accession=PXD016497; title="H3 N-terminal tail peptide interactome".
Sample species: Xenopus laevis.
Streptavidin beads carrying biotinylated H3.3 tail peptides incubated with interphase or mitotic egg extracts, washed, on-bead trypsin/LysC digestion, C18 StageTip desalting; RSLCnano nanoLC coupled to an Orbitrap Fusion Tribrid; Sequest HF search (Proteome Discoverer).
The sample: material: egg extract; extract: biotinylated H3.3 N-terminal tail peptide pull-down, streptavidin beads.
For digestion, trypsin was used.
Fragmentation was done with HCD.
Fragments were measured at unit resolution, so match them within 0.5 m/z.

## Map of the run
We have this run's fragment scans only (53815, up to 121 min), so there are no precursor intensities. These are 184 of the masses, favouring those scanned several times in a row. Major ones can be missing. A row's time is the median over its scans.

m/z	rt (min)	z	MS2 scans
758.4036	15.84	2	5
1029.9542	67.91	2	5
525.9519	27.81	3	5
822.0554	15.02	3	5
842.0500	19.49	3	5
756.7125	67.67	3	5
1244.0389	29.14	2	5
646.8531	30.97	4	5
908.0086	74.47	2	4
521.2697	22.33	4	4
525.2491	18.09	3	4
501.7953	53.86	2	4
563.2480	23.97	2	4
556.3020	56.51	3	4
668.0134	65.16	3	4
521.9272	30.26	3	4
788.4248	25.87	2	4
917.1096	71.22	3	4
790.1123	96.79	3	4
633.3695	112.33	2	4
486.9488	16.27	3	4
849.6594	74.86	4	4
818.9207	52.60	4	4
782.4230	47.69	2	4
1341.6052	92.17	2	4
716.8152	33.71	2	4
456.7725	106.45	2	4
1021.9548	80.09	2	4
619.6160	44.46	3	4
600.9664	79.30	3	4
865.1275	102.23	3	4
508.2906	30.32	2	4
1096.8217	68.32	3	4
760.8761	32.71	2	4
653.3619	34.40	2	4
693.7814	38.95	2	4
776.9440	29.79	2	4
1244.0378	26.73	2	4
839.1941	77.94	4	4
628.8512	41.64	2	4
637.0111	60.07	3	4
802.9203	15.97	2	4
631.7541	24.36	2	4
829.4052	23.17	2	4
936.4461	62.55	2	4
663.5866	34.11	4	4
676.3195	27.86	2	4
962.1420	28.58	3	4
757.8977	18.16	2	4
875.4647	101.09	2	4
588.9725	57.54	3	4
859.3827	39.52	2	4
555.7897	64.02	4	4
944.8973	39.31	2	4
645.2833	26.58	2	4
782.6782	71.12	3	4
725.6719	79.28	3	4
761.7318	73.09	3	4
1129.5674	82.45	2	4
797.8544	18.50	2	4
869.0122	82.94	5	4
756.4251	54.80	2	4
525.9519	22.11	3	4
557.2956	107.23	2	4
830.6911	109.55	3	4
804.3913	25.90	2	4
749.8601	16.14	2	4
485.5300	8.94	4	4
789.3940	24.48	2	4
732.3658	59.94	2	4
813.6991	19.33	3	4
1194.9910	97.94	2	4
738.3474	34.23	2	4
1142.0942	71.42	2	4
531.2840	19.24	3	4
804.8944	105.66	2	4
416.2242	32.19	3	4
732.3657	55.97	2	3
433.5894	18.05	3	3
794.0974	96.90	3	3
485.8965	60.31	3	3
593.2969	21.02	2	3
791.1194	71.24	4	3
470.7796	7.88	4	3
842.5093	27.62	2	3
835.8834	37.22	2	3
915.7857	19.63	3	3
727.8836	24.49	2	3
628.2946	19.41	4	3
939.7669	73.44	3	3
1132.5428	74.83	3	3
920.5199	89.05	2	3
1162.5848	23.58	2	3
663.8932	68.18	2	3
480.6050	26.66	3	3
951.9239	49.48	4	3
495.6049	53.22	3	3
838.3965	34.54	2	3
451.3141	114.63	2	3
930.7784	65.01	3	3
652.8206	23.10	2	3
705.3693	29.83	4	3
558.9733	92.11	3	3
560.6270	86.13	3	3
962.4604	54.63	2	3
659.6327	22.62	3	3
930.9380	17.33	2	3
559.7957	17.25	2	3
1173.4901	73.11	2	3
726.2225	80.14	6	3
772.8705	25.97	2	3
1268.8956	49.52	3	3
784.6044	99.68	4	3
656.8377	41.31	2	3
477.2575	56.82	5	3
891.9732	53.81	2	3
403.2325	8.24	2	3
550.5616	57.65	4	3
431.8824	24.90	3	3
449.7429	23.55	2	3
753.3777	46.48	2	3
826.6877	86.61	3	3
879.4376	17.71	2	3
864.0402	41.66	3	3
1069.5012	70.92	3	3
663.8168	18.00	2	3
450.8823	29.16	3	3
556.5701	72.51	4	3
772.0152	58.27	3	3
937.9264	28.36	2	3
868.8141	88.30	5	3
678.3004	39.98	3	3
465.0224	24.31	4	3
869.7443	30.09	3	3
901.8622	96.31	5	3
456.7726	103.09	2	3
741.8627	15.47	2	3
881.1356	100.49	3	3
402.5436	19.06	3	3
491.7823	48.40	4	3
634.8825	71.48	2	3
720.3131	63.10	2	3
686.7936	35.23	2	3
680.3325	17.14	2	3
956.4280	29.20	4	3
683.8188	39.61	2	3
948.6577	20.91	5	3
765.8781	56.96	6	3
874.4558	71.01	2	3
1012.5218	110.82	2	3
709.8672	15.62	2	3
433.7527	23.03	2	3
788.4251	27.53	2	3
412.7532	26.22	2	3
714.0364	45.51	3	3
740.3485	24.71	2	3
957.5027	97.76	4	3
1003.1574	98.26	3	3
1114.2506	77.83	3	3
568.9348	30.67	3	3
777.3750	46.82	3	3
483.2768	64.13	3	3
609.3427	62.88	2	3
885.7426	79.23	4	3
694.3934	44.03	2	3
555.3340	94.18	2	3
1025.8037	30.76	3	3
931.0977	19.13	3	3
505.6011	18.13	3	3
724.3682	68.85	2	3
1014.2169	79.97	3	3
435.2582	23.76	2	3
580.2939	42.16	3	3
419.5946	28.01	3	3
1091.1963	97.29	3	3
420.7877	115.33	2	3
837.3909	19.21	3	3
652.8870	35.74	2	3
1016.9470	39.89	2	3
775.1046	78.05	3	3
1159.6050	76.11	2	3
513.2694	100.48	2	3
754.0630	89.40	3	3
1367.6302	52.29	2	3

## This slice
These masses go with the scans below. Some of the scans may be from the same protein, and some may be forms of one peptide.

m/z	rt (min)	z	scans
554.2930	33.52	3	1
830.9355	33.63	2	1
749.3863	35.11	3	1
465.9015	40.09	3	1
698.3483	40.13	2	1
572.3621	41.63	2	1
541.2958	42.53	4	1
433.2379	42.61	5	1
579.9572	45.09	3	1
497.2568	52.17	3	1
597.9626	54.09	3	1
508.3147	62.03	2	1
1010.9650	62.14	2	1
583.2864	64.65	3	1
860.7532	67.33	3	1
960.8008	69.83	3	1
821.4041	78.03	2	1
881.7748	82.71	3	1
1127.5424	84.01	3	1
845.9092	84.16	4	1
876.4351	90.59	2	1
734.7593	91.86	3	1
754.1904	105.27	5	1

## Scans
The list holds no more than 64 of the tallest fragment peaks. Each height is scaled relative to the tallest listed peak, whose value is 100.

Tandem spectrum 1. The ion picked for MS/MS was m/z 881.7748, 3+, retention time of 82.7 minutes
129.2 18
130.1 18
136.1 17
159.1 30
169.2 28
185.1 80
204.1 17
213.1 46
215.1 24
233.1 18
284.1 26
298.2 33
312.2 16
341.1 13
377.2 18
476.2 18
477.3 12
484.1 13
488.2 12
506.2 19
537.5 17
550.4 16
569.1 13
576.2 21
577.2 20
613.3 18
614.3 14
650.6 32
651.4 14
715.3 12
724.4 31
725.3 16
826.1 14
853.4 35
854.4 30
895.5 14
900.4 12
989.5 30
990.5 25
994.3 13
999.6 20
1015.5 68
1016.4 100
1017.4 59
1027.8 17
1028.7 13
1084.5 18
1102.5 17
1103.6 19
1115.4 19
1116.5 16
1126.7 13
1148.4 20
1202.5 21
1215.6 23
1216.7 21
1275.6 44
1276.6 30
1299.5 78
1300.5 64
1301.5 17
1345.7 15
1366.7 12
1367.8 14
Fragment assignments:
* 377.2 = y3 +TEK
* 506.2 = y4 +E
* 577.2 = y5 +A
* 724.4 = y6 +F
* 853.4 = y7 +E
* 1016.4 = y8 +Y
* 1115.4 = y9 +V
* 1202.5 = y10 +S
* 1299.5 = y11 +P
* 650.6 = y11 2+
* 989.5 = b8
* 1102.5 = b9 +L
* 1215.6 = b10 +L
* 129.2 = y1-H2O
* 130.1 = y1-NH3
* 488.2 = y4-H2O
* 185.1 = b2-H2O
* 298.2 = b3-H2O
* 484.1 = b4-H2O
* 1084.5 = b9-H2O
* 136.1 = immonium Y
* 159.1 = immonium W
* 725.3 = y6 M+1
* 1017.4 = y8 M+1
* 1116.5 = y9 M+1
* 1216.7 = b10 M+1
* 1300.5 = y11 M+1
Peptide matches:
1. TTIWTEKELLEPSVYEFAETEK, 99%
From: Leukotriene A-4 hydrolase (lta4h.L, Q6IP81)

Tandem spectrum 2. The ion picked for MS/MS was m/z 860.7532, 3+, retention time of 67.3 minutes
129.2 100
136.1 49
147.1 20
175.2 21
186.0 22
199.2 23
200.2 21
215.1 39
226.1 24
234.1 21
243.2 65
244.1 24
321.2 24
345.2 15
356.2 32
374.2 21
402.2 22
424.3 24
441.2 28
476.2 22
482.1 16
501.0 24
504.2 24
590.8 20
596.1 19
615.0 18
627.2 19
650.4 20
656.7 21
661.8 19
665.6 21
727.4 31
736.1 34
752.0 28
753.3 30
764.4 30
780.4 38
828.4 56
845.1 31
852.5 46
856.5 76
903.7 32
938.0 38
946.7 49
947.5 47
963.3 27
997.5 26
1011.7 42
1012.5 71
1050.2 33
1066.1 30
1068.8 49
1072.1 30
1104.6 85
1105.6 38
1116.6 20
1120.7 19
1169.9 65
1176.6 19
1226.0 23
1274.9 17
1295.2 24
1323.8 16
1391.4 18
Fragment assignments:
* 147.1 = y1 +K
* 504.2 = y4 +SNR
* 963.3 = y8
* 1050.2 = y9 +S
* 946.7 = y17 2+
* 1068.8 = y19 2+ +LM
* 1169.9 = y21 2+ +MA
* 780.4 = y21 3+
* 1226.0 = y22 2+ +L
* 243.2 = b2 +EL
* 374.2 = b3 +M
* 1116.6 = b10
* 938.0 = b17 2+
* 129.2 = y1-H2O
* 356.2 = b3-H2O
* 215.1 = a2
Peptide matches:
1. ELMALMSALRDGELSEQSDSNRK, 99%
From: Leukotriene A-4 hydrolase (lta4h.L, Q6IP81)

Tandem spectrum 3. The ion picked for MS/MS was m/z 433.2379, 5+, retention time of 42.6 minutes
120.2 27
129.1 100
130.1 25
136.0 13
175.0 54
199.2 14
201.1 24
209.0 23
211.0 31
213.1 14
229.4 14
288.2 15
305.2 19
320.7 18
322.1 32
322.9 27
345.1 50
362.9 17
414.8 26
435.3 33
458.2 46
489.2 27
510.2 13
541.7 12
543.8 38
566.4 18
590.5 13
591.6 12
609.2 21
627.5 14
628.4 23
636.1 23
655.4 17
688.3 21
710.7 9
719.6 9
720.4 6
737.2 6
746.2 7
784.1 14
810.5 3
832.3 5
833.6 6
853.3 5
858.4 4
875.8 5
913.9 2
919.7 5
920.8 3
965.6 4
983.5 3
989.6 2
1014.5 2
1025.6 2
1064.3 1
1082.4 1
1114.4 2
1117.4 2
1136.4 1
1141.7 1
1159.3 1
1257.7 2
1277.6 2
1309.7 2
Fragment assignments:
* 175.0 = y1 +R
* 322.1 = y2 +F
* 435.3 = y3 +L
* 1309.7 = y10
* 655.4 = y10 2+
* 719.6 = y11 2+ +K
* 784.1 = y12 2+ +E
* 832.3 = y13 2+ +P
* 875.8 = y14 2+ +S
* 919.7 = y15 2+ +S
* 688.3 = y17 3+ +KP
* 853.3 = b8
* 305.2 = y2-NH3
* 211.0 = b2-NH3
* 541.7 = b10 2+ or y8 2+
* 120.2 = immonium F
Peptide matches:
1. VKPSSPEKEVERDVFLFR, 99%
From: Coatomer subunit epsilon (cope.L, A0A1L8HXP4)

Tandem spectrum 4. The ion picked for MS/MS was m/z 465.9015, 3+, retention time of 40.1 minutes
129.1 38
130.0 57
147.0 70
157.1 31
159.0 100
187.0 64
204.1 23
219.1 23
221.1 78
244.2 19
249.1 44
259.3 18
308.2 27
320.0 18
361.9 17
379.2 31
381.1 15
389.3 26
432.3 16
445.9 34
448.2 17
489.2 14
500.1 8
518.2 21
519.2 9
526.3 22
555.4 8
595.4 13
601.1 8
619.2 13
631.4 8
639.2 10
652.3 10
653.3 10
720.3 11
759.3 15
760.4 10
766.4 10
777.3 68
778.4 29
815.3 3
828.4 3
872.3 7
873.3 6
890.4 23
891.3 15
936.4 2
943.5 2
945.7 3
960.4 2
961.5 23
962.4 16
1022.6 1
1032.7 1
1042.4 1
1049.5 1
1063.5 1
Fragment assignments:
* 147.0 = y1 +K
* 381.1 = y3 +SF
* 518.2 = y4 +H
* 720.3 = y6 +TT
* 890.4 = y8 +LG
* 445.9 = y8 2+
* 961.5 = y9 +A
* 187.0 = b2 +DA
* 129.1 = y1-H2O
* 130.0 = y1-NH3
* 872.3 = y8-H2O
* 943.5 = y9-H2O
* 159.0 = a2
* 389.3 = y7 2+ or b8 2+
* 619.2 = b6 or y5
* 759.3 = b8-H2O or y7-H2O
* 777.3 = y7 or b8
* 519.2 = y4 M+1
* 891.3 = y8 M+1
* 962.4 = y9 M+1
Peptide matches:
1. DATFALGTTHSFK, 99%
From: Leukotriene A-4 hydrolase (lta4h.L, Q6IP81)

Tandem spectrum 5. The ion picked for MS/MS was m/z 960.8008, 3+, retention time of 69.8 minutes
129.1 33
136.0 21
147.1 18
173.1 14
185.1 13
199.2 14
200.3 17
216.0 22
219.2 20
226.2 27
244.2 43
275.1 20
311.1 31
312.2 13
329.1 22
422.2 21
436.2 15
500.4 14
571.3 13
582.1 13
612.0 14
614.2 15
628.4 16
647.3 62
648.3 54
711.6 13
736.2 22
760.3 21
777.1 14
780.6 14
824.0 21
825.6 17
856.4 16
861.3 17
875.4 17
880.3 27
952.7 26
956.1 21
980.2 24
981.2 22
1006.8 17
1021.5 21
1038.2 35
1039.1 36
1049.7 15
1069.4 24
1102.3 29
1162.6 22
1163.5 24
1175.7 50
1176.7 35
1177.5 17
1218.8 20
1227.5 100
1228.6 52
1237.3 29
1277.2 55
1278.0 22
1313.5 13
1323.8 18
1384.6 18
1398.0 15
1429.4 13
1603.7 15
Fragment assignments:
* 147.1 = y1 +K
* 275.1 = y2 +Q
* 422.2 = y3 +F
* 647.3 = y5 +PQ
* 760.3 = y6 +L
* 861.3 = y7 +T
* 736.2 = y12 2+
* 880.3 = y15 2+ +NSS
* 980.2 = y17 2+ +EA
* 1102.3 = y19 2+ +ED
* 1175.7 = y20 2+ +F
* 1227.5 = y21 2+ +C
* 1384.6 = y24 2+ +SQV
* 329.1 = b3 +LSQ
* 129.1 = y1-H2O
* 311.1 = b3-H2O
* 173.1 = a2
Peptide matches:
1. LSQVCFEDEANSSPQDRLTLPQFQK, 99%
From: Nuclear pore complex protein Nup93 (nup93, Q7ZX96)

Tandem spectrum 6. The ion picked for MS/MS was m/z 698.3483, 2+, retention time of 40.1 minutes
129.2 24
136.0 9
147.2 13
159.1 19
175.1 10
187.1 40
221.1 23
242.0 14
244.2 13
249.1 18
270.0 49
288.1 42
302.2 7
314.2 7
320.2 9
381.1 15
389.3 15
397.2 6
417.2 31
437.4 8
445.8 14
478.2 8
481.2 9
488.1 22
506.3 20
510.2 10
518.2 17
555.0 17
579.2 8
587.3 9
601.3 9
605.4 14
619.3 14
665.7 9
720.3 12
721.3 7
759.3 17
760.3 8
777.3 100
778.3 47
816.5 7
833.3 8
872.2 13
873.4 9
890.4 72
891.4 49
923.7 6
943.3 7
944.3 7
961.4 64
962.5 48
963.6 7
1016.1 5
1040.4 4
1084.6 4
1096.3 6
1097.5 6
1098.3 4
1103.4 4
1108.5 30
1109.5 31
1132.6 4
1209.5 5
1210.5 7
Same neutral mass as scan 4, in a different charge state and at about the same time. Shared peaks include scan 4's b2, y1, y3, y4, y6, y8, y8 2+ and y9.
Fragment assignments:
* 147.2 = y1 +K
* 381.1 = y3 +SF
* 518.2 = y4 +H
* 720.3 = y6 +TT
* 777.3 = y7 +G
* 389.3 = y7 2+
* 890.4 = y8 +L
* 445.8 = y8 2+
* 961.4 = y9 +A
* 481.2 = y9 2+
* 1108.5 = y10 +F
* 555.0 = y10 2+
* 1209.5 = y11 +T
* 605.4 = y11 2+
* 187.1 = b2 +DA
* 288.1 = b3 +T
* 506.3 = b5 +FA
* 270.0 = b3-H2O
* 417.2 = b4-H2O
* 488.1 = b5-H2O
* 1084.6 = b11-H2O
* 159.1 = a2
* 478.2 = a5
* 601.3 = b6-H2O or y5-H2O
* 619.3 = y5 or b6
* 759.3 = b8-H2O or y7-H2O
* 721.3 = y6 M+1
* 778.3 = y7 M+1
* 891.4 = y8 M+1
* 962.5 = y9 M+1
Peptide matches:
1. DATFALGTTHSFK, 99%
From: Leukotriene A-4 hydrolase (lta4h.L, Q6IP81)

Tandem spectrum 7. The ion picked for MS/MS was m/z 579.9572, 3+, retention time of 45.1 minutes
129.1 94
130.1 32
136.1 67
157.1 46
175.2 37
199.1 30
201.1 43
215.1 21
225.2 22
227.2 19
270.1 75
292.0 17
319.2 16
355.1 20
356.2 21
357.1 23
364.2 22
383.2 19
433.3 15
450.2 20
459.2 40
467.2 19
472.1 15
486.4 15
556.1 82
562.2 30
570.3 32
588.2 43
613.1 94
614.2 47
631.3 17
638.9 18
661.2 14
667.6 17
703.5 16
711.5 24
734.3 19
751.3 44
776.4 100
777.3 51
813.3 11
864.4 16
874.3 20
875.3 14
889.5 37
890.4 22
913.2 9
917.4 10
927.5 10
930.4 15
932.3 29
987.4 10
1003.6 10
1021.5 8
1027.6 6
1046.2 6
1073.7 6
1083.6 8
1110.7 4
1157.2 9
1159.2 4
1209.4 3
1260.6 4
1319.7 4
Fragment assignments:
* 175.2 = y1 +R
* 459.2 = y4 +NGI
* 588.2 = y5 +E
* 751.3 = y6 +Y
* 864.4 = y7 +L
* 1027.6 = y8 +Y
* 1319.7 = y10 +YE
* 486.4 = y11 3+ +H
* 813.3 = y13 2+ +PA
* 356.2 = b6 2+
* 874.3 = b7 +Y
* 987.4 = b8 +L
* 157.1 = y1-H2O
* 270.1 = y2-H2O
* 734.3 = y6-NH3
* 631.3 = b10-H2O 2+
* 136.1 = immonium Y
* 875.3 = b7 M+1
Peptide matches:
1. LPAHYEYLYENGIR, 99%
From: Dual specificity protein phosphatase 23 (dusp23.L, Q5U573)

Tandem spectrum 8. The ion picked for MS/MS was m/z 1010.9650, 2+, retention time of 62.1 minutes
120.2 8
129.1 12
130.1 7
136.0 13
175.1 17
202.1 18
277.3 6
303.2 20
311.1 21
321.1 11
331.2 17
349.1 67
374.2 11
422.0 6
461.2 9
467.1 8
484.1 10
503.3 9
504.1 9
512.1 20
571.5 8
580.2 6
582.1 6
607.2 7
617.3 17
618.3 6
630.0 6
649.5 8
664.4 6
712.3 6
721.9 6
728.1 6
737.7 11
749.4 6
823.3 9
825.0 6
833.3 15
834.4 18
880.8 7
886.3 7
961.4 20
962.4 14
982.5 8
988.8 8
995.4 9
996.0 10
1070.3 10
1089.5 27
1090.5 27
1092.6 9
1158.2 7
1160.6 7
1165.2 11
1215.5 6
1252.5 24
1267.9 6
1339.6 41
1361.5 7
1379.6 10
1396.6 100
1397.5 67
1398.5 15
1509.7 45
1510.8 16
Fragment assignments:
* 175.1 = y1 +R
* 303.2 = y2 +Q
* 374.2 = y3 +A
* 503.3 = y4 +E
* 617.3 = y5 +N
* 833.3 = y7 +CI
* 961.4 = y8 +Q
* 1089.5 = y9 +Q
* 1252.5 = y10 +Y
* 1339.6 = y11 +S
* 1396.6 = y12 +G
* 1509.7 = y13 +I
* 202.1 = b2 +NS
* 349.1 = b3 +F
* 512.1 = b4 +Y
* 712.3 = y6-H2O
* 1379.6 = y12-NH3
* 331.2 = b3-H2O
* 607.2 = b5-H2O
* 664.4 = b6-H2O
* 321.1 = a3
* 484.1 = a4
* 1160.6 = a10
* 120.2 = immonium F
* 136.0 = immonium Y
* 618.3 = y5 M+1
* 962.4 = y8 M+1
* 1397.5 = y12 M+1
* 1510.8 = y13 M+1
Peptide matches:
1. NSFYIGSYQQCINEAQR, 99%
From: Coatomer subunit epsilon (cope.L, A0A1L8HXP4)

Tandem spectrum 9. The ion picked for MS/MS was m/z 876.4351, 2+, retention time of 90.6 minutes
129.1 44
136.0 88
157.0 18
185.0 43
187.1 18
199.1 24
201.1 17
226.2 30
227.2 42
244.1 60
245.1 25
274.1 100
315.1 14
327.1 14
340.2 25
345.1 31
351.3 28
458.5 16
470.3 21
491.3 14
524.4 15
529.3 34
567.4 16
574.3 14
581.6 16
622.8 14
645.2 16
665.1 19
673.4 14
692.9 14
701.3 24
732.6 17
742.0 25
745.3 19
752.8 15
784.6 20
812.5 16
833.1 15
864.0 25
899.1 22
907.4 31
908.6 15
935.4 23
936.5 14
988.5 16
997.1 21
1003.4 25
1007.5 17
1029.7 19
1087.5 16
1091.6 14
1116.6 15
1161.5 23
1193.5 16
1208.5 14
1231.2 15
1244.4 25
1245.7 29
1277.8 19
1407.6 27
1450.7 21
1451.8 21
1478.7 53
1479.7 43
Fragment assignments:
* 274.1 = y3 +PSA
* 244.1 = b2 +EN
* 1003.4 = b8
* 1116.6 = b9 +L
* 1244.4 = b10 +Q
* 622.8 = b10 2+
* 1407.6 = b11 +Y
* 1478.7 = b12 +A
* 327.1 = y4-H2O
* 1450.7 = a12
* 345.1 = y4 or a3
* 136.0 = immonium Y
* 1479.7 = b12 M+1
Peptide matches:
1. ENEFDRLVLQYAPSA, 90%
From: Coatomer subunit epsilon (cope.L, A0A1L8HXP4)

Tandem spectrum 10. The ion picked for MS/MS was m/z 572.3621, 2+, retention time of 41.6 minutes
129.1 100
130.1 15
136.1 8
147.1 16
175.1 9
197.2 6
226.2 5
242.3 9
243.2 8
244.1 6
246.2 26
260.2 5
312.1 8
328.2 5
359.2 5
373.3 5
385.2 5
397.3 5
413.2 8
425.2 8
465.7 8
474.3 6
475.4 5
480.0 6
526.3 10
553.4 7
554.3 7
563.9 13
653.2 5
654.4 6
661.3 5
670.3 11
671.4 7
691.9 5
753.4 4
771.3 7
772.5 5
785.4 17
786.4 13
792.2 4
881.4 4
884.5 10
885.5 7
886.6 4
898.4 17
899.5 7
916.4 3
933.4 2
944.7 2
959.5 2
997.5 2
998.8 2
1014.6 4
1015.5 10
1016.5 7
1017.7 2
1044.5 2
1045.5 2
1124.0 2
Fragment assignments:
* 246.2 = y2 +KV
* 359.2 = y3 +I
* 670.3 = y6 +PTI
* 884.5 = y8 +IT
* 1015.5 = y9 +M
* 260.2 = b2 +KM
* 373.3 = b3 +I
* 474.3 = b4 +T
* 785.4 = b7 +PTI
* 898.4 = b8 +I
* 753.4 = y7-H2O
* 997.5 = y9-H2O
* 553.4 = b5-H2O
* 554.3 = b5-NH3
* 654.4 = b6-H2O
* 881.4 = b8-NH3
* 885.5 = y8 M+1
* 899.5 = b8 M+1
* 1016.5 = y9 M+1
Peptide matches:
1. KMITPTIIKV, 99%
From: Guanidinoacetate N-methyltransferase B (gamt-b, Q5HZ68)

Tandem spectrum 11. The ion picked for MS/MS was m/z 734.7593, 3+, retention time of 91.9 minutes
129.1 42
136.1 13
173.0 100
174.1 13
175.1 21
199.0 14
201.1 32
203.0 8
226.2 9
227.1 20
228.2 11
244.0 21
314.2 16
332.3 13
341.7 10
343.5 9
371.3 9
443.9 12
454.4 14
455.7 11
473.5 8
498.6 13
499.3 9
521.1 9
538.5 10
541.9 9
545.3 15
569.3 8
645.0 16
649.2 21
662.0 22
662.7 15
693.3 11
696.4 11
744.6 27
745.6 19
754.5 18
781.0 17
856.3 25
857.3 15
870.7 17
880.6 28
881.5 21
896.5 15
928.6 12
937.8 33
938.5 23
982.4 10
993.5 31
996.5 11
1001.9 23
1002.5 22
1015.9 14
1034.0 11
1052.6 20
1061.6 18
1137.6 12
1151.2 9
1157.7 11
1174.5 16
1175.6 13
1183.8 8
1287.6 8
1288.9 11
Fragment assignments:
* 1061.6 = y9
* 1174.5 = y10 +L
* 1287.6 = y11 +I
* 744.6 = y13 2+ +SL
* 937.8 = y17 2+
* 1001.9 = y18 2+ +Q
* 201.1 = b2 +SL
* 129.1 = y1-H2O
* 371.3 = y3-NH3
* 173.0 = a2
* 928.6 = y8-H2O or y17-H2O 2+
* 1175.6 = y10 M+1
Peptide matches:
1. SLQDSLASLILDTKDLTIKK, 90%
From: Leukotriene A-4 hydrolase (lta4h.L, Q6IP81)

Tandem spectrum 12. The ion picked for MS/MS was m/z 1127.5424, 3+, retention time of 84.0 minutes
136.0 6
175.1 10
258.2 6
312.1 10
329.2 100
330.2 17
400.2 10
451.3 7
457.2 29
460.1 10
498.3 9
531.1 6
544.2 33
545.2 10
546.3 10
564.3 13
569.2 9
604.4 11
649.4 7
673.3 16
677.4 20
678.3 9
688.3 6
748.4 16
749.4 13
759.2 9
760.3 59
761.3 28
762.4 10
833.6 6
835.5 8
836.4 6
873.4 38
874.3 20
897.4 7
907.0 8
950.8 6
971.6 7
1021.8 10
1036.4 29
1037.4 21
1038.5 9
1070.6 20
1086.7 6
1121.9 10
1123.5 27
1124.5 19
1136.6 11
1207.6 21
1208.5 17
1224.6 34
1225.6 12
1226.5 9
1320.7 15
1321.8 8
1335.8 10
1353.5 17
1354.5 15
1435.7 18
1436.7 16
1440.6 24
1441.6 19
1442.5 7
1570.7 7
Fragment assignments:
* 175.1 = y1 +R
* 329.2 = y3 +PG
* 400.2 = y4 +A
* 457.2 = y5 +G
* 544.2 = y6 +S
* 673.3 = y7 +E
* 760.3 = y8 +S
* 873.4 = y9 +I
* 1036.4 = y10 +Y
* 1123.5 = y11 +S
* 1224.6 = y12 +T
* 1353.5 = y13 +E
* 1440.6 = y14 +S
* 451.3 = b4
* 564.3 = b5 +L
* 677.4 = b6 +L
* 748.4 = b7 +A
* 835.5 = b8 +S
* 1136.6 = b11 +GED
* 1207.6 = b12 +A
* 604.4 = b12 2+
* 1320.7 = b13 +L
* 1435.7 = b14 +D
* 312.1 = y3-NH3
* 546.3 = b5-H2O
* 833.6 = b16-H2O 2+
* 897.4 = b17-H2O 2+
* 649.4 = a6
* 136.0 = immonium Y
* 545.2 = y6 M+1
* 678.3 = b6 M+1
* 761.3 = y8 M+1
* 836.4 = b8 M+1
* 874.3 = y9 M+1
* 1037.4 = y10 M+1
* 1124.5 = y11 M+1
* 1208.5 = b12 M+1
* 1225.6 = y12 M+1
* 1321.8 = b13 M+1
* 1436.7 = b14 M+1
* 1441.6 = y14 M+1
Peptide matches:
1. VLHTLLASGEDALDFTQESETSYISESGAPGR, 99%
From: Nuclear pore complex protein Nup93 (nup93, Q7ZX96)

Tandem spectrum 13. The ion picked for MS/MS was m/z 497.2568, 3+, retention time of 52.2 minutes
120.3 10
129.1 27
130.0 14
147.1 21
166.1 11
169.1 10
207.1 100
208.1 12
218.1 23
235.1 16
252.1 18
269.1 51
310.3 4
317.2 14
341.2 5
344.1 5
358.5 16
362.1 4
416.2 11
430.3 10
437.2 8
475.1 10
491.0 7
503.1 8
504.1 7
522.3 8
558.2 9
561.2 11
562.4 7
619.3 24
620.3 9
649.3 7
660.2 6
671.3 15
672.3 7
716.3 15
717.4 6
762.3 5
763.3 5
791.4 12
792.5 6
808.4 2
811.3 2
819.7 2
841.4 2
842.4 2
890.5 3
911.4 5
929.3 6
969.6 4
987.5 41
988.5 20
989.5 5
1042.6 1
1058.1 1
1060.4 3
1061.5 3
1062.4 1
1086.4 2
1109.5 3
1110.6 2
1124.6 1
Fragment assignments:
* 147.1 = y1 +K
* 218.1 = y2 +A
* 317.2 = y3 +V
* 430.3 = y4 +L
* 561.2 = y5 +M
* 791.4 = y7 +TE
* 890.5 = y8 +V
* 987.5 = y9 +P
* 1124.6 = y10 +H
* 235.1 = b2 +SF
* 503.1 = b4 +MH
* 252.1 = b4 2+
* 929.3 = b8
* 1060.4 = b9 +M
* 129.1 = y1-H2O
* 969.6 = y9-H2O
* 619.3 = y11-H2O 2+
* 341.2 = b6-H2O 2+
* 911.4 = b8-H2O
* 207.1 = a2
* 475.1 = a4
* 437.2 = y8-NH3 2+ or y8-H2O 2+
* 792.5 = y7 M+1
* 988.5 = y9 M+1
Peptide matches:
1. SFMHPVTEMLVAK, 99%
From: Leukotriene A-4 hydrolase (lta4h.L, Q6IP81)

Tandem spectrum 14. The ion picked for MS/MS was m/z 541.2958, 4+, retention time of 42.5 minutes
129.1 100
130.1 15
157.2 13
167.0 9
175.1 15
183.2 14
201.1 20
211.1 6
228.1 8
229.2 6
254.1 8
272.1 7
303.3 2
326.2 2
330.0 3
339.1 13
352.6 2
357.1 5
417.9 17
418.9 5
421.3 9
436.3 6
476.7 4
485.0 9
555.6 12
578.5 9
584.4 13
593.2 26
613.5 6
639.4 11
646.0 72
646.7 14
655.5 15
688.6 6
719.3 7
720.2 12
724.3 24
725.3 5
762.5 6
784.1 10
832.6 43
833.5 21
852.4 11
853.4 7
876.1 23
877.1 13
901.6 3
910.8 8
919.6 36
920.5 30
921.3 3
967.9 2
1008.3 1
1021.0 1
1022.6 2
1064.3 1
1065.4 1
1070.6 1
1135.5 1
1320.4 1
Same neutral mass as scan 3, at another charge and at about the same time. The peaks in common include that scan's y1, y10 2+, y11 2+, y12 2+, y13 2+, y14 2+, y15 2+ and y17 3+.
Fragment assignments:
* 175.1 = y1 +R
* 476.7 = y7 2+
* 655.5 = y10 2+ +EVE
* 719.3 = y11 2+ +K
* 784.1 = y12 2+ +E
* 832.6 = y13 2+ +P
* 555.6 = y13 3+
* 876.1 = y14 2+ +S
* 584.4 = y14 3+
* 919.6 = y15 2+ +S
* 613.5 = y15 3+
* 967.9 = y16 2+ +P
* 646.0 = y16 3+
* 688.6 = y17 3+ +K
* 228.1 = b2 +VK
* 157.2 = y1-H2O
* 211.1 = b2-NH3
* 578.5 = b6-H2O or y14-H2O 3+
Peptide matches:
1. VKPSSPEKEVERDVFLFR, 99%
From: Coatomer subunit epsilon (cope.L, A0A1L8HXP4)

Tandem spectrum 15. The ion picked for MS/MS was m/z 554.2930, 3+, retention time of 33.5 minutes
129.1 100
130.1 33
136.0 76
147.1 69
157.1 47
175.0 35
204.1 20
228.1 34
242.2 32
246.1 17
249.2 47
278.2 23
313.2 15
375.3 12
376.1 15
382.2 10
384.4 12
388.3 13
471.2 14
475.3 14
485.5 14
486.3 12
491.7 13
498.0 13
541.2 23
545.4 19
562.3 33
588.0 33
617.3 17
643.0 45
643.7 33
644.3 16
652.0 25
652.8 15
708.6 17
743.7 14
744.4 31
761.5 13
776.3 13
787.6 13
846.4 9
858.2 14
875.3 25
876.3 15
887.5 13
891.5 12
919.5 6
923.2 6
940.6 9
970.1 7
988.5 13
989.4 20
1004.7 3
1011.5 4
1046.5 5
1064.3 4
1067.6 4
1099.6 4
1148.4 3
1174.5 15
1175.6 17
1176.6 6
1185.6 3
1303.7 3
Fragment assignments:
* 147.1 = y1 +K
* 204.1 = y2 +G
* 376.1 = y4 +TA
* 761.5 = y7 +KEQ
* 875.3 = y8 +N
* 988.5 = y9 +L
* 1174.5 = y10 +W
* 588.0 = y10 2+
* 652.0 = y11 2+ +Q
* 708.6 = y12 2+ +L
* 743.7 = y13 2+ +A
* 787.6 = y14 2+ +S
* 175.0 = b2 +SS
* 246.1 = b3 +A
* 643.7 = b11 2+
* 129.1 = y1-H2O
* 157.1 = b2-H2O
* 228.1 = b3-H2O
* 1011.5 = b9-NH3
* 876.3 = y8 M+1
Peptide matches:
1. SSALQWLNKEQTAGK, 99%
From: Leukotriene A-4 hydrolase (lta4h.L, Q6IP81)

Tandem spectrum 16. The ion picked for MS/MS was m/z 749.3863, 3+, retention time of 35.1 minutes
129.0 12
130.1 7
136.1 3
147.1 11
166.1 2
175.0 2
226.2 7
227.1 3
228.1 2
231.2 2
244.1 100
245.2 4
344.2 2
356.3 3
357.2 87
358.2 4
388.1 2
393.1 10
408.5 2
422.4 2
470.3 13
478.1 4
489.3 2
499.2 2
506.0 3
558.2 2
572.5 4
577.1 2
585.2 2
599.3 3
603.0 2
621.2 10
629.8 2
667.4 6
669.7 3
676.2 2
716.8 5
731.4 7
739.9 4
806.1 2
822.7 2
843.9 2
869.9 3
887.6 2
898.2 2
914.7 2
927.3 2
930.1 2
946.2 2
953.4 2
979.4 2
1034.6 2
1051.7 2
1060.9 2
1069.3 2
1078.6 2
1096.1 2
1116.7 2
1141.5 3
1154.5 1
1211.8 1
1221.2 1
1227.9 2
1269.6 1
Fragment assignments: none made
Peptide matches: no peptide assigned

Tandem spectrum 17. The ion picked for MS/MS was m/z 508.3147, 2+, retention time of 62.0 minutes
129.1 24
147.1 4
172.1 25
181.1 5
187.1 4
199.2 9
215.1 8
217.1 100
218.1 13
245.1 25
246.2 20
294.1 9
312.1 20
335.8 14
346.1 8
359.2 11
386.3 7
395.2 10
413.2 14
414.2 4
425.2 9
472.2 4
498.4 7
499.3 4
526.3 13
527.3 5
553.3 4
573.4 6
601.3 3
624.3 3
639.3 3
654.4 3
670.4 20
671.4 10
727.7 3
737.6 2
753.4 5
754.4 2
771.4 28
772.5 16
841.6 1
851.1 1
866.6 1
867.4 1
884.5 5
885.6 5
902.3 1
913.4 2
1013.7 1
Against scan 10, this peptide measures about 128.09 Da lighter. Recurring here: scan 10's y2, y3, y6 and y8. Moved by the same mass: scan 10's b3 to 245.1 (b2 here), b4 to 346.1 (b3 here).
Fragment assignments:
* 246.2 = y2 +KV
* 359.2 = y3 +I
* 472.2 = y4 +I
* 573.4 = y5 +T
* 670.4 = y6 +P
* 335.8 = y6 2+
* 771.4 = y7 +T
* 386.3 = y7 2+
* 884.5 = y8 +I
* 245.1 = b2 +MI
* 346.1 = b3 +T
* 866.6 = y8-H2O
* 425.2 = b4-H2O
* 526.3 = b5-H2O
* 639.3 = b6-H2O
* 217.1 = a2
* 527.3 = b5-H2O M+1
* 671.4 = y6 M+1
* 772.5 = y7 M+1
Peptide matches:
1. MITPTIIKV, 99%
From: Guanidinoacetate N-methyltransferase B (gamt-b, Q5HZ68)

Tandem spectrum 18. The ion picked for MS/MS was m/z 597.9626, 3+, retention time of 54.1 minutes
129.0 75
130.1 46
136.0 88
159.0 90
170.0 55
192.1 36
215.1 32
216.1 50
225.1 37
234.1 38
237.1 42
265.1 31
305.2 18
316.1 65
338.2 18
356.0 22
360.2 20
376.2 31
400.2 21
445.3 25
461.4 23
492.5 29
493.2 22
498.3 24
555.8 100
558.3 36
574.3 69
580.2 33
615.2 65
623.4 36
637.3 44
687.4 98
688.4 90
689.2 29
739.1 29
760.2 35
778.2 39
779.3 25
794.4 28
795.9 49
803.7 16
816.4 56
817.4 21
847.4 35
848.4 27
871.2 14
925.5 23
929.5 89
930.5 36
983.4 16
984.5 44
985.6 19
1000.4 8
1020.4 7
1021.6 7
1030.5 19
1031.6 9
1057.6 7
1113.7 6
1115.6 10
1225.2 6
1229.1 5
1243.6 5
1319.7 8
Fragment assignments:
* 234.1 = y2 +SK
* 305.2 = y3 +A
* 376.2 = y4 +A
* 760.2 = y8
* 847.4 = y9 +S
* 984.5 = y10 +H
* 1115.6 = y11 +M
* 558.3 = y11 2+
* 739.1 = y14 2+ +TPY
* 803.7 = y15 2+ +E
* 316.1 = b2 +WE
* 129.0 = y1-H2O
* 794.4 = y15-H2O 2+
* 493.2 = y14 3+ or y10 2+
* 136.0 = immonium Y
* 159.0 = immonium W
* 985.6 = y10 M+1
Peptide matches:
1. WETPYMHSLATVAASK, 99%
From: Guanidinoacetate N-methyltransferase B (gamt-b, Q5HZ68) (or a close relative)

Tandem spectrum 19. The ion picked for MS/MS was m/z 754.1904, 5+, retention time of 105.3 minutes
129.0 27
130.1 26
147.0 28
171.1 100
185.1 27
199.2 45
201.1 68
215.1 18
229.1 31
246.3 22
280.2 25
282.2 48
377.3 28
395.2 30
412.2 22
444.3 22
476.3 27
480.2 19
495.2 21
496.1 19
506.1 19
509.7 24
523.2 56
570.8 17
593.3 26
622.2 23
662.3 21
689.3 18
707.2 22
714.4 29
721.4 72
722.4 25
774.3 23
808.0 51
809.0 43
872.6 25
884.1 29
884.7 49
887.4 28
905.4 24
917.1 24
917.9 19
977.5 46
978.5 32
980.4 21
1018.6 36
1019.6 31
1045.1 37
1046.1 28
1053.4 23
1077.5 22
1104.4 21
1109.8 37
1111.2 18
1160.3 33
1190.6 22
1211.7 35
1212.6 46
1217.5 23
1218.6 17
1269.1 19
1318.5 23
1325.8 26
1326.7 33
Fragment assignments:
* 147.0 = y1 +K
* 377.3 = y3 +MV
* 476.3 = y4 +V
* 662.3 = y5 +W
* 977.5 = y8 +SDL
* 1190.6 = y10 +NV
* 1045.1 = y18 2+
* 1109.8 = y19 2+ +E
* 1160.3 = y20 2+ +T
* 1211.7 = y21 2+ +C
* 1325.8 = y23 2+ +DL
* 199.2 = b2 +VV
* 480.2 = b5 +SGH
* 593.3 = b6 +L
* 721.4 = b7 +Q
* 905.4 = b9 +PS
* 1018.6 = b10 +L
* 229.1 = y2-NH3
* 887.4 = b9-H2O
* 171.1 = a2
* 722.4 = b7 M+1
* 978.5 = y8 M+1
Peptide matches:
1. VVSGHLQPSLVDLCTEAAERLDDKNVSDLWVMVK, 99%
From: Nuclear pore complex protein Nup93 (nup93, Q7ZX96)

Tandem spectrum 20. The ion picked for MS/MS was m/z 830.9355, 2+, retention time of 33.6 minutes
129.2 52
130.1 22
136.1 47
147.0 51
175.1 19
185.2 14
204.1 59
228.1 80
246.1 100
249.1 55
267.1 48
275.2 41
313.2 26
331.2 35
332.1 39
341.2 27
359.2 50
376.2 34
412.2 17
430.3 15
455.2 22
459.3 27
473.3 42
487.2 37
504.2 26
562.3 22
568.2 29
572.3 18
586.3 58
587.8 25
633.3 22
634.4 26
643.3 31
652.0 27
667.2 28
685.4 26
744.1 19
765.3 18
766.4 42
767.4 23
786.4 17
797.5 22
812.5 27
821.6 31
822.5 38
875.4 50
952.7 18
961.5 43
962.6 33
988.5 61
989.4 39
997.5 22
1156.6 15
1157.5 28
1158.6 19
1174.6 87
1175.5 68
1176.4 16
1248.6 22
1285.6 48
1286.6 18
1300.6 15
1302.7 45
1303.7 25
Same neutral mass as scan 15, in a different charge state and at about the same time. The peaks in common include that scan's y2, y4, y8, y9, y10, y10 2+, y11 2+ and y13 2+.
Fragment assignments:
* 204.1 = y2 +GK
* 275.2 = y3 +A
* 376.2 = y4 +T
* 504.2 = y5 +Q
* 633.3 = y6 +E
* 875.4 = y8 +NK
* 988.5 = y9 +L
* 1174.6 = y10 +W
* 587.8 = y10 2+
* 1302.7 = y11 +Q
* 652.0 = y11 2+
* 744.1 = y13 2+ +AL
* 175.1 = b2 +SS
* 246.1 = b3 +A
* 359.2 = b4 +L
* 487.2 = b5 +Q
* 786.4 = b7 +WL
* 1157.5 = b10 +NKE
* 1285.6 = b11 +Q
* 129.2 = y1-H2O
* 1156.6 = y10-H2O
* 228.1 = b3-H2O
* 341.2 = b4-H2O
* 459.3 = a5
* 147.0 = a2 or y1
* 821.6 = p-H2O 2+
* 989.4 = y9 M+1
* 1158.6 = b10 M+1
* 1175.5 = y10 M+1
* 1286.6 = b11 M+1
* 1303.7 = y11 M+1
Peptide matches:
1. SSALQWLNKEQTAGK, 99%
From: Leukotriene A-4 hydrolase (lta4h.L, Q6IP81)

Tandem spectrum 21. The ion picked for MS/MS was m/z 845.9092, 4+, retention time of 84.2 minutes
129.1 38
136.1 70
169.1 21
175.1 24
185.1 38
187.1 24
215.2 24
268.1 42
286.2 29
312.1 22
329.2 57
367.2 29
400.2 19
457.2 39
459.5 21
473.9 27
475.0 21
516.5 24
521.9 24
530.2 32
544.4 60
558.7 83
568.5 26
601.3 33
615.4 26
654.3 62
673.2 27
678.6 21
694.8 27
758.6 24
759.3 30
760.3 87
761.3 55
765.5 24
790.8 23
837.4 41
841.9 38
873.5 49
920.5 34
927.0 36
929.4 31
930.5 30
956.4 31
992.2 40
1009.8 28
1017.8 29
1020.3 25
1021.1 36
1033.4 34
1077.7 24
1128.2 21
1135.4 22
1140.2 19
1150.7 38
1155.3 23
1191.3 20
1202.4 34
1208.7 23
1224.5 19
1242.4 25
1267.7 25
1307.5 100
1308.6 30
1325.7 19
The same neutral mass as scan 12, at another charge and at about the same time. Recurring here: that scan's y3, y4, y5, y6, y7, y8, y9 and y12.
Fragment assignments:
* 175.1 = y1 +R
* 329.2 = y3 +PG
* 400.2 = y4 +A
* 457.2 = y5 +G
* 544.4 = y6 +S
* 673.2 = y7 +E
* 760.3 = y8 +S
* 873.5 = y9 +I
* 1224.5 = y12 +TSY
* 312.1 = y3-NH3
* 185.1 = a2
* 136.1 = immonium Y
* 761.3 = y8 M+1
Peptide matches:
1. VLHTLLASGEDALDFTQESETSYISESGAPGR, 90%
From: Nuclear pore complex protein Nup93 (nup93, Q7ZX96)

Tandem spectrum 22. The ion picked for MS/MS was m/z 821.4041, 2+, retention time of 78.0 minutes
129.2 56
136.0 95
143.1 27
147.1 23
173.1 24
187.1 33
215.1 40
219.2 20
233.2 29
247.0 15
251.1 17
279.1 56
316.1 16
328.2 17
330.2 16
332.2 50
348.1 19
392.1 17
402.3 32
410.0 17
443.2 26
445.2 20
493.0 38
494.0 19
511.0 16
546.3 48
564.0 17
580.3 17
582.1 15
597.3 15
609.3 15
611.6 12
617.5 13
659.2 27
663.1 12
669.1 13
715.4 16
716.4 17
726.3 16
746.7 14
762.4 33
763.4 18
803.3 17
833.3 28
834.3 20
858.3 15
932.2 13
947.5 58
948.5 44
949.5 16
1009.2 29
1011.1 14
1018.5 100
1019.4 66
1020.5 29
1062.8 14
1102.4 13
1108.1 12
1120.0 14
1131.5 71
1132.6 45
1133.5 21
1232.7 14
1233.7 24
Fragment assignments:
* 147.1 = y1 +K
* 332.2 = y3 +GQ
* 445.2 = y4 +L
* 546.3 = y5 +T
* 659.2 = y6 +I
* 762.4 = y7 +C
* 833.3 = y8 +A
* 947.5 = y9 +N
* 1018.5 = y10 +A
* 1131.5 = y11 +L
* 1232.7 = y12 +T
* 279.1 = b2 +YD
* 410.0 = b3 +M
* 511.0 = b4 +T
* 129.2 = y1-H2O
* 392.1 = b3-H2O
* 493.0 = b4-H2O
* 251.1 = a2
* 763.4 = y7 M+1
* 948.5 = y9 M+1
* 1019.4 = y10 M+1
* 1132.6 = y11 M+1
Peptide matches:
1. YDMTLANACITLGQK, 99%
From: Leukotriene A-4 hydrolase (lta4h.L, Q6IP81)

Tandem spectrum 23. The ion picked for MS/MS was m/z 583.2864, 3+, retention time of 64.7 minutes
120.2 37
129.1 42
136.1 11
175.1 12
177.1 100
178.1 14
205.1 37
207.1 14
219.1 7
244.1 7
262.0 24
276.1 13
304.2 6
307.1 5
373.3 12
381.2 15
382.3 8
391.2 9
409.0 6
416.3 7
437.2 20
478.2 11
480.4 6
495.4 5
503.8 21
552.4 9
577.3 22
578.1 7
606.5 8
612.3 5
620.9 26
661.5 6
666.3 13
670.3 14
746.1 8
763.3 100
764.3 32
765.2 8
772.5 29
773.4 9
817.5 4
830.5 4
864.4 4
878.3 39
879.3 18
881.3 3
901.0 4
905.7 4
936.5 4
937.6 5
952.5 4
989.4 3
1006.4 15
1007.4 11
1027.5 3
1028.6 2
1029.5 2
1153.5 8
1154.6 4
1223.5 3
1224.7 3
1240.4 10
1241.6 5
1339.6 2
Fragment assignments:
* 175.1 = y1 +R
* 437.2 = y3 +YV
* 219.1 = y3 2+
* 552.4 = y4 +D
* 666.3 = y5 +N
* 763.3 = y6 +P
* 878.3 = y7 +D
* 1006.4 = y8 +K
* 503.8 = y8 2+
* 1153.5 = y9 +F
* 1240.4 = y10 +S
* 620.9 = y10 2+
* 1339.6 = y11 +V
* 670.3 = y11 2+
* 772.5 = y13 2+ +GF
* 205.1 = b2 +GF
* 262.0 = b3 +G
* 409.0 = b4 +F
* 989.4 = y8-NH3
* 1223.5 = y10-NH3
* 661.5 = y11-H2O 2+
* 244.1 = b3-H2O
* 391.2 = b4-H2O
* 177.1 = a2
* 381.2 = a4
* 120.2 = immonium F
* 136.1 = immonium Y
* 764.3 = y6 M+1
* 879.3 = y7 M+1
* 1007.4 = y8 M+1
* 1154.6 = y9 M+1
* 1241.6 = y10 M+1
Peptide matches:
1. GFGFVSFKDPNDYVR, 99%
From: RNA-binding protein 42 (rbm42.L, A1L2K5)

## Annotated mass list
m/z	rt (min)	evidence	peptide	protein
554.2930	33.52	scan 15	SSALQWLNKEQTAGK	lta4h.L
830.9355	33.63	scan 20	SSALQWLNKEQTAGK	lta4h.L
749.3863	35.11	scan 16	not assigned	-
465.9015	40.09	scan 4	DATFALGTTHSFK	lta4h.L
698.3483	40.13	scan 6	DATFALGTTHSFK	lta4h.L
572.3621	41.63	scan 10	KMITPTIIKV	gamt-b
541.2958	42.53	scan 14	VKPSSPEKEVERDVFLFR	cope.L
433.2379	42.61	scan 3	VKPSSPEKEVERDVFLFR	cope.L
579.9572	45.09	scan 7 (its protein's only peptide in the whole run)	LPAHYEYLYENGIR	dusp23.L (rests on one peptide)
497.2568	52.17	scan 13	SFMHPVTEMLVAK	lta4h.L
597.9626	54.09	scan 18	WETPYMHSLATVAASK	gamt-b (or a close relative)
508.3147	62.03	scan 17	MITPTIIKV	gamt-b
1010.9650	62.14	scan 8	NSFYIGSYQQCINEAQR	cope.L
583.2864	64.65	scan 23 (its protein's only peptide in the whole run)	GFGFVSFKDPNDYVR	rbm42.L (rests on one peptide)
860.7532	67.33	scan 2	ELMALMSALRDGELSEQSDSNRK	lta4h.L
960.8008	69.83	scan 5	LSQVCFEDEANSSPQDRLTLPQFQK	nup93
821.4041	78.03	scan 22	YDMTLANACITLGQK	lta4h.L
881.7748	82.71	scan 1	TTIWTEKELLEPSVYEFAETEK	lta4h.L
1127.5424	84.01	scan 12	VLHTLLASGEDALDFTQESETSYISESGAPGR	nup93
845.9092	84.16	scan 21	VLHTLLASGEDALDFTQESETSYISESGAPGR	nup93
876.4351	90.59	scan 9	ENEFDRLVLQYAPSA	cope.L
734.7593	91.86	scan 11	SLQDSLASLILDTKDLTIKK	lta4h.L
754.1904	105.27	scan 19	VVSGHLQPSLVDLCTEAAERLDDKNVSDLWVMVK	nup93

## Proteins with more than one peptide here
- Scans 1, 2, 4, 6, 11, 13, 15, 20 and 22: 7 peptides of Leukotriene A-4 hydrolase (lta4h.L, Q6IP81). These scans cover residues 41-60, 67-79, 109-123, 162-184, 215-236, 457-471 and 590-602 of its 609 residues.
- Scans 3, 8, 9 and 14: 3 peptides of Coatomer subunit epsilon (cope.L, A0A1L8HXP4). These scans cover residues 15-49 and 285-299 of its 299 residues.
- Scans 5, 12, 19 and 21: 3 peptides of Nuclear pore complex protein Nup93 (nup93, Q7ZX96). These scans cover residues 144-175, 196-229 and 419-443 of its 820 residues.
- Scans 10, 17 and 18: 3 peptides of Guanidinoacetate N-methyltransferase B (gamt-b, Q5HZ68). These scans cover residues 42-57 and 224-233 of its 233 residues. 1 of the peptides could also come from a close relative.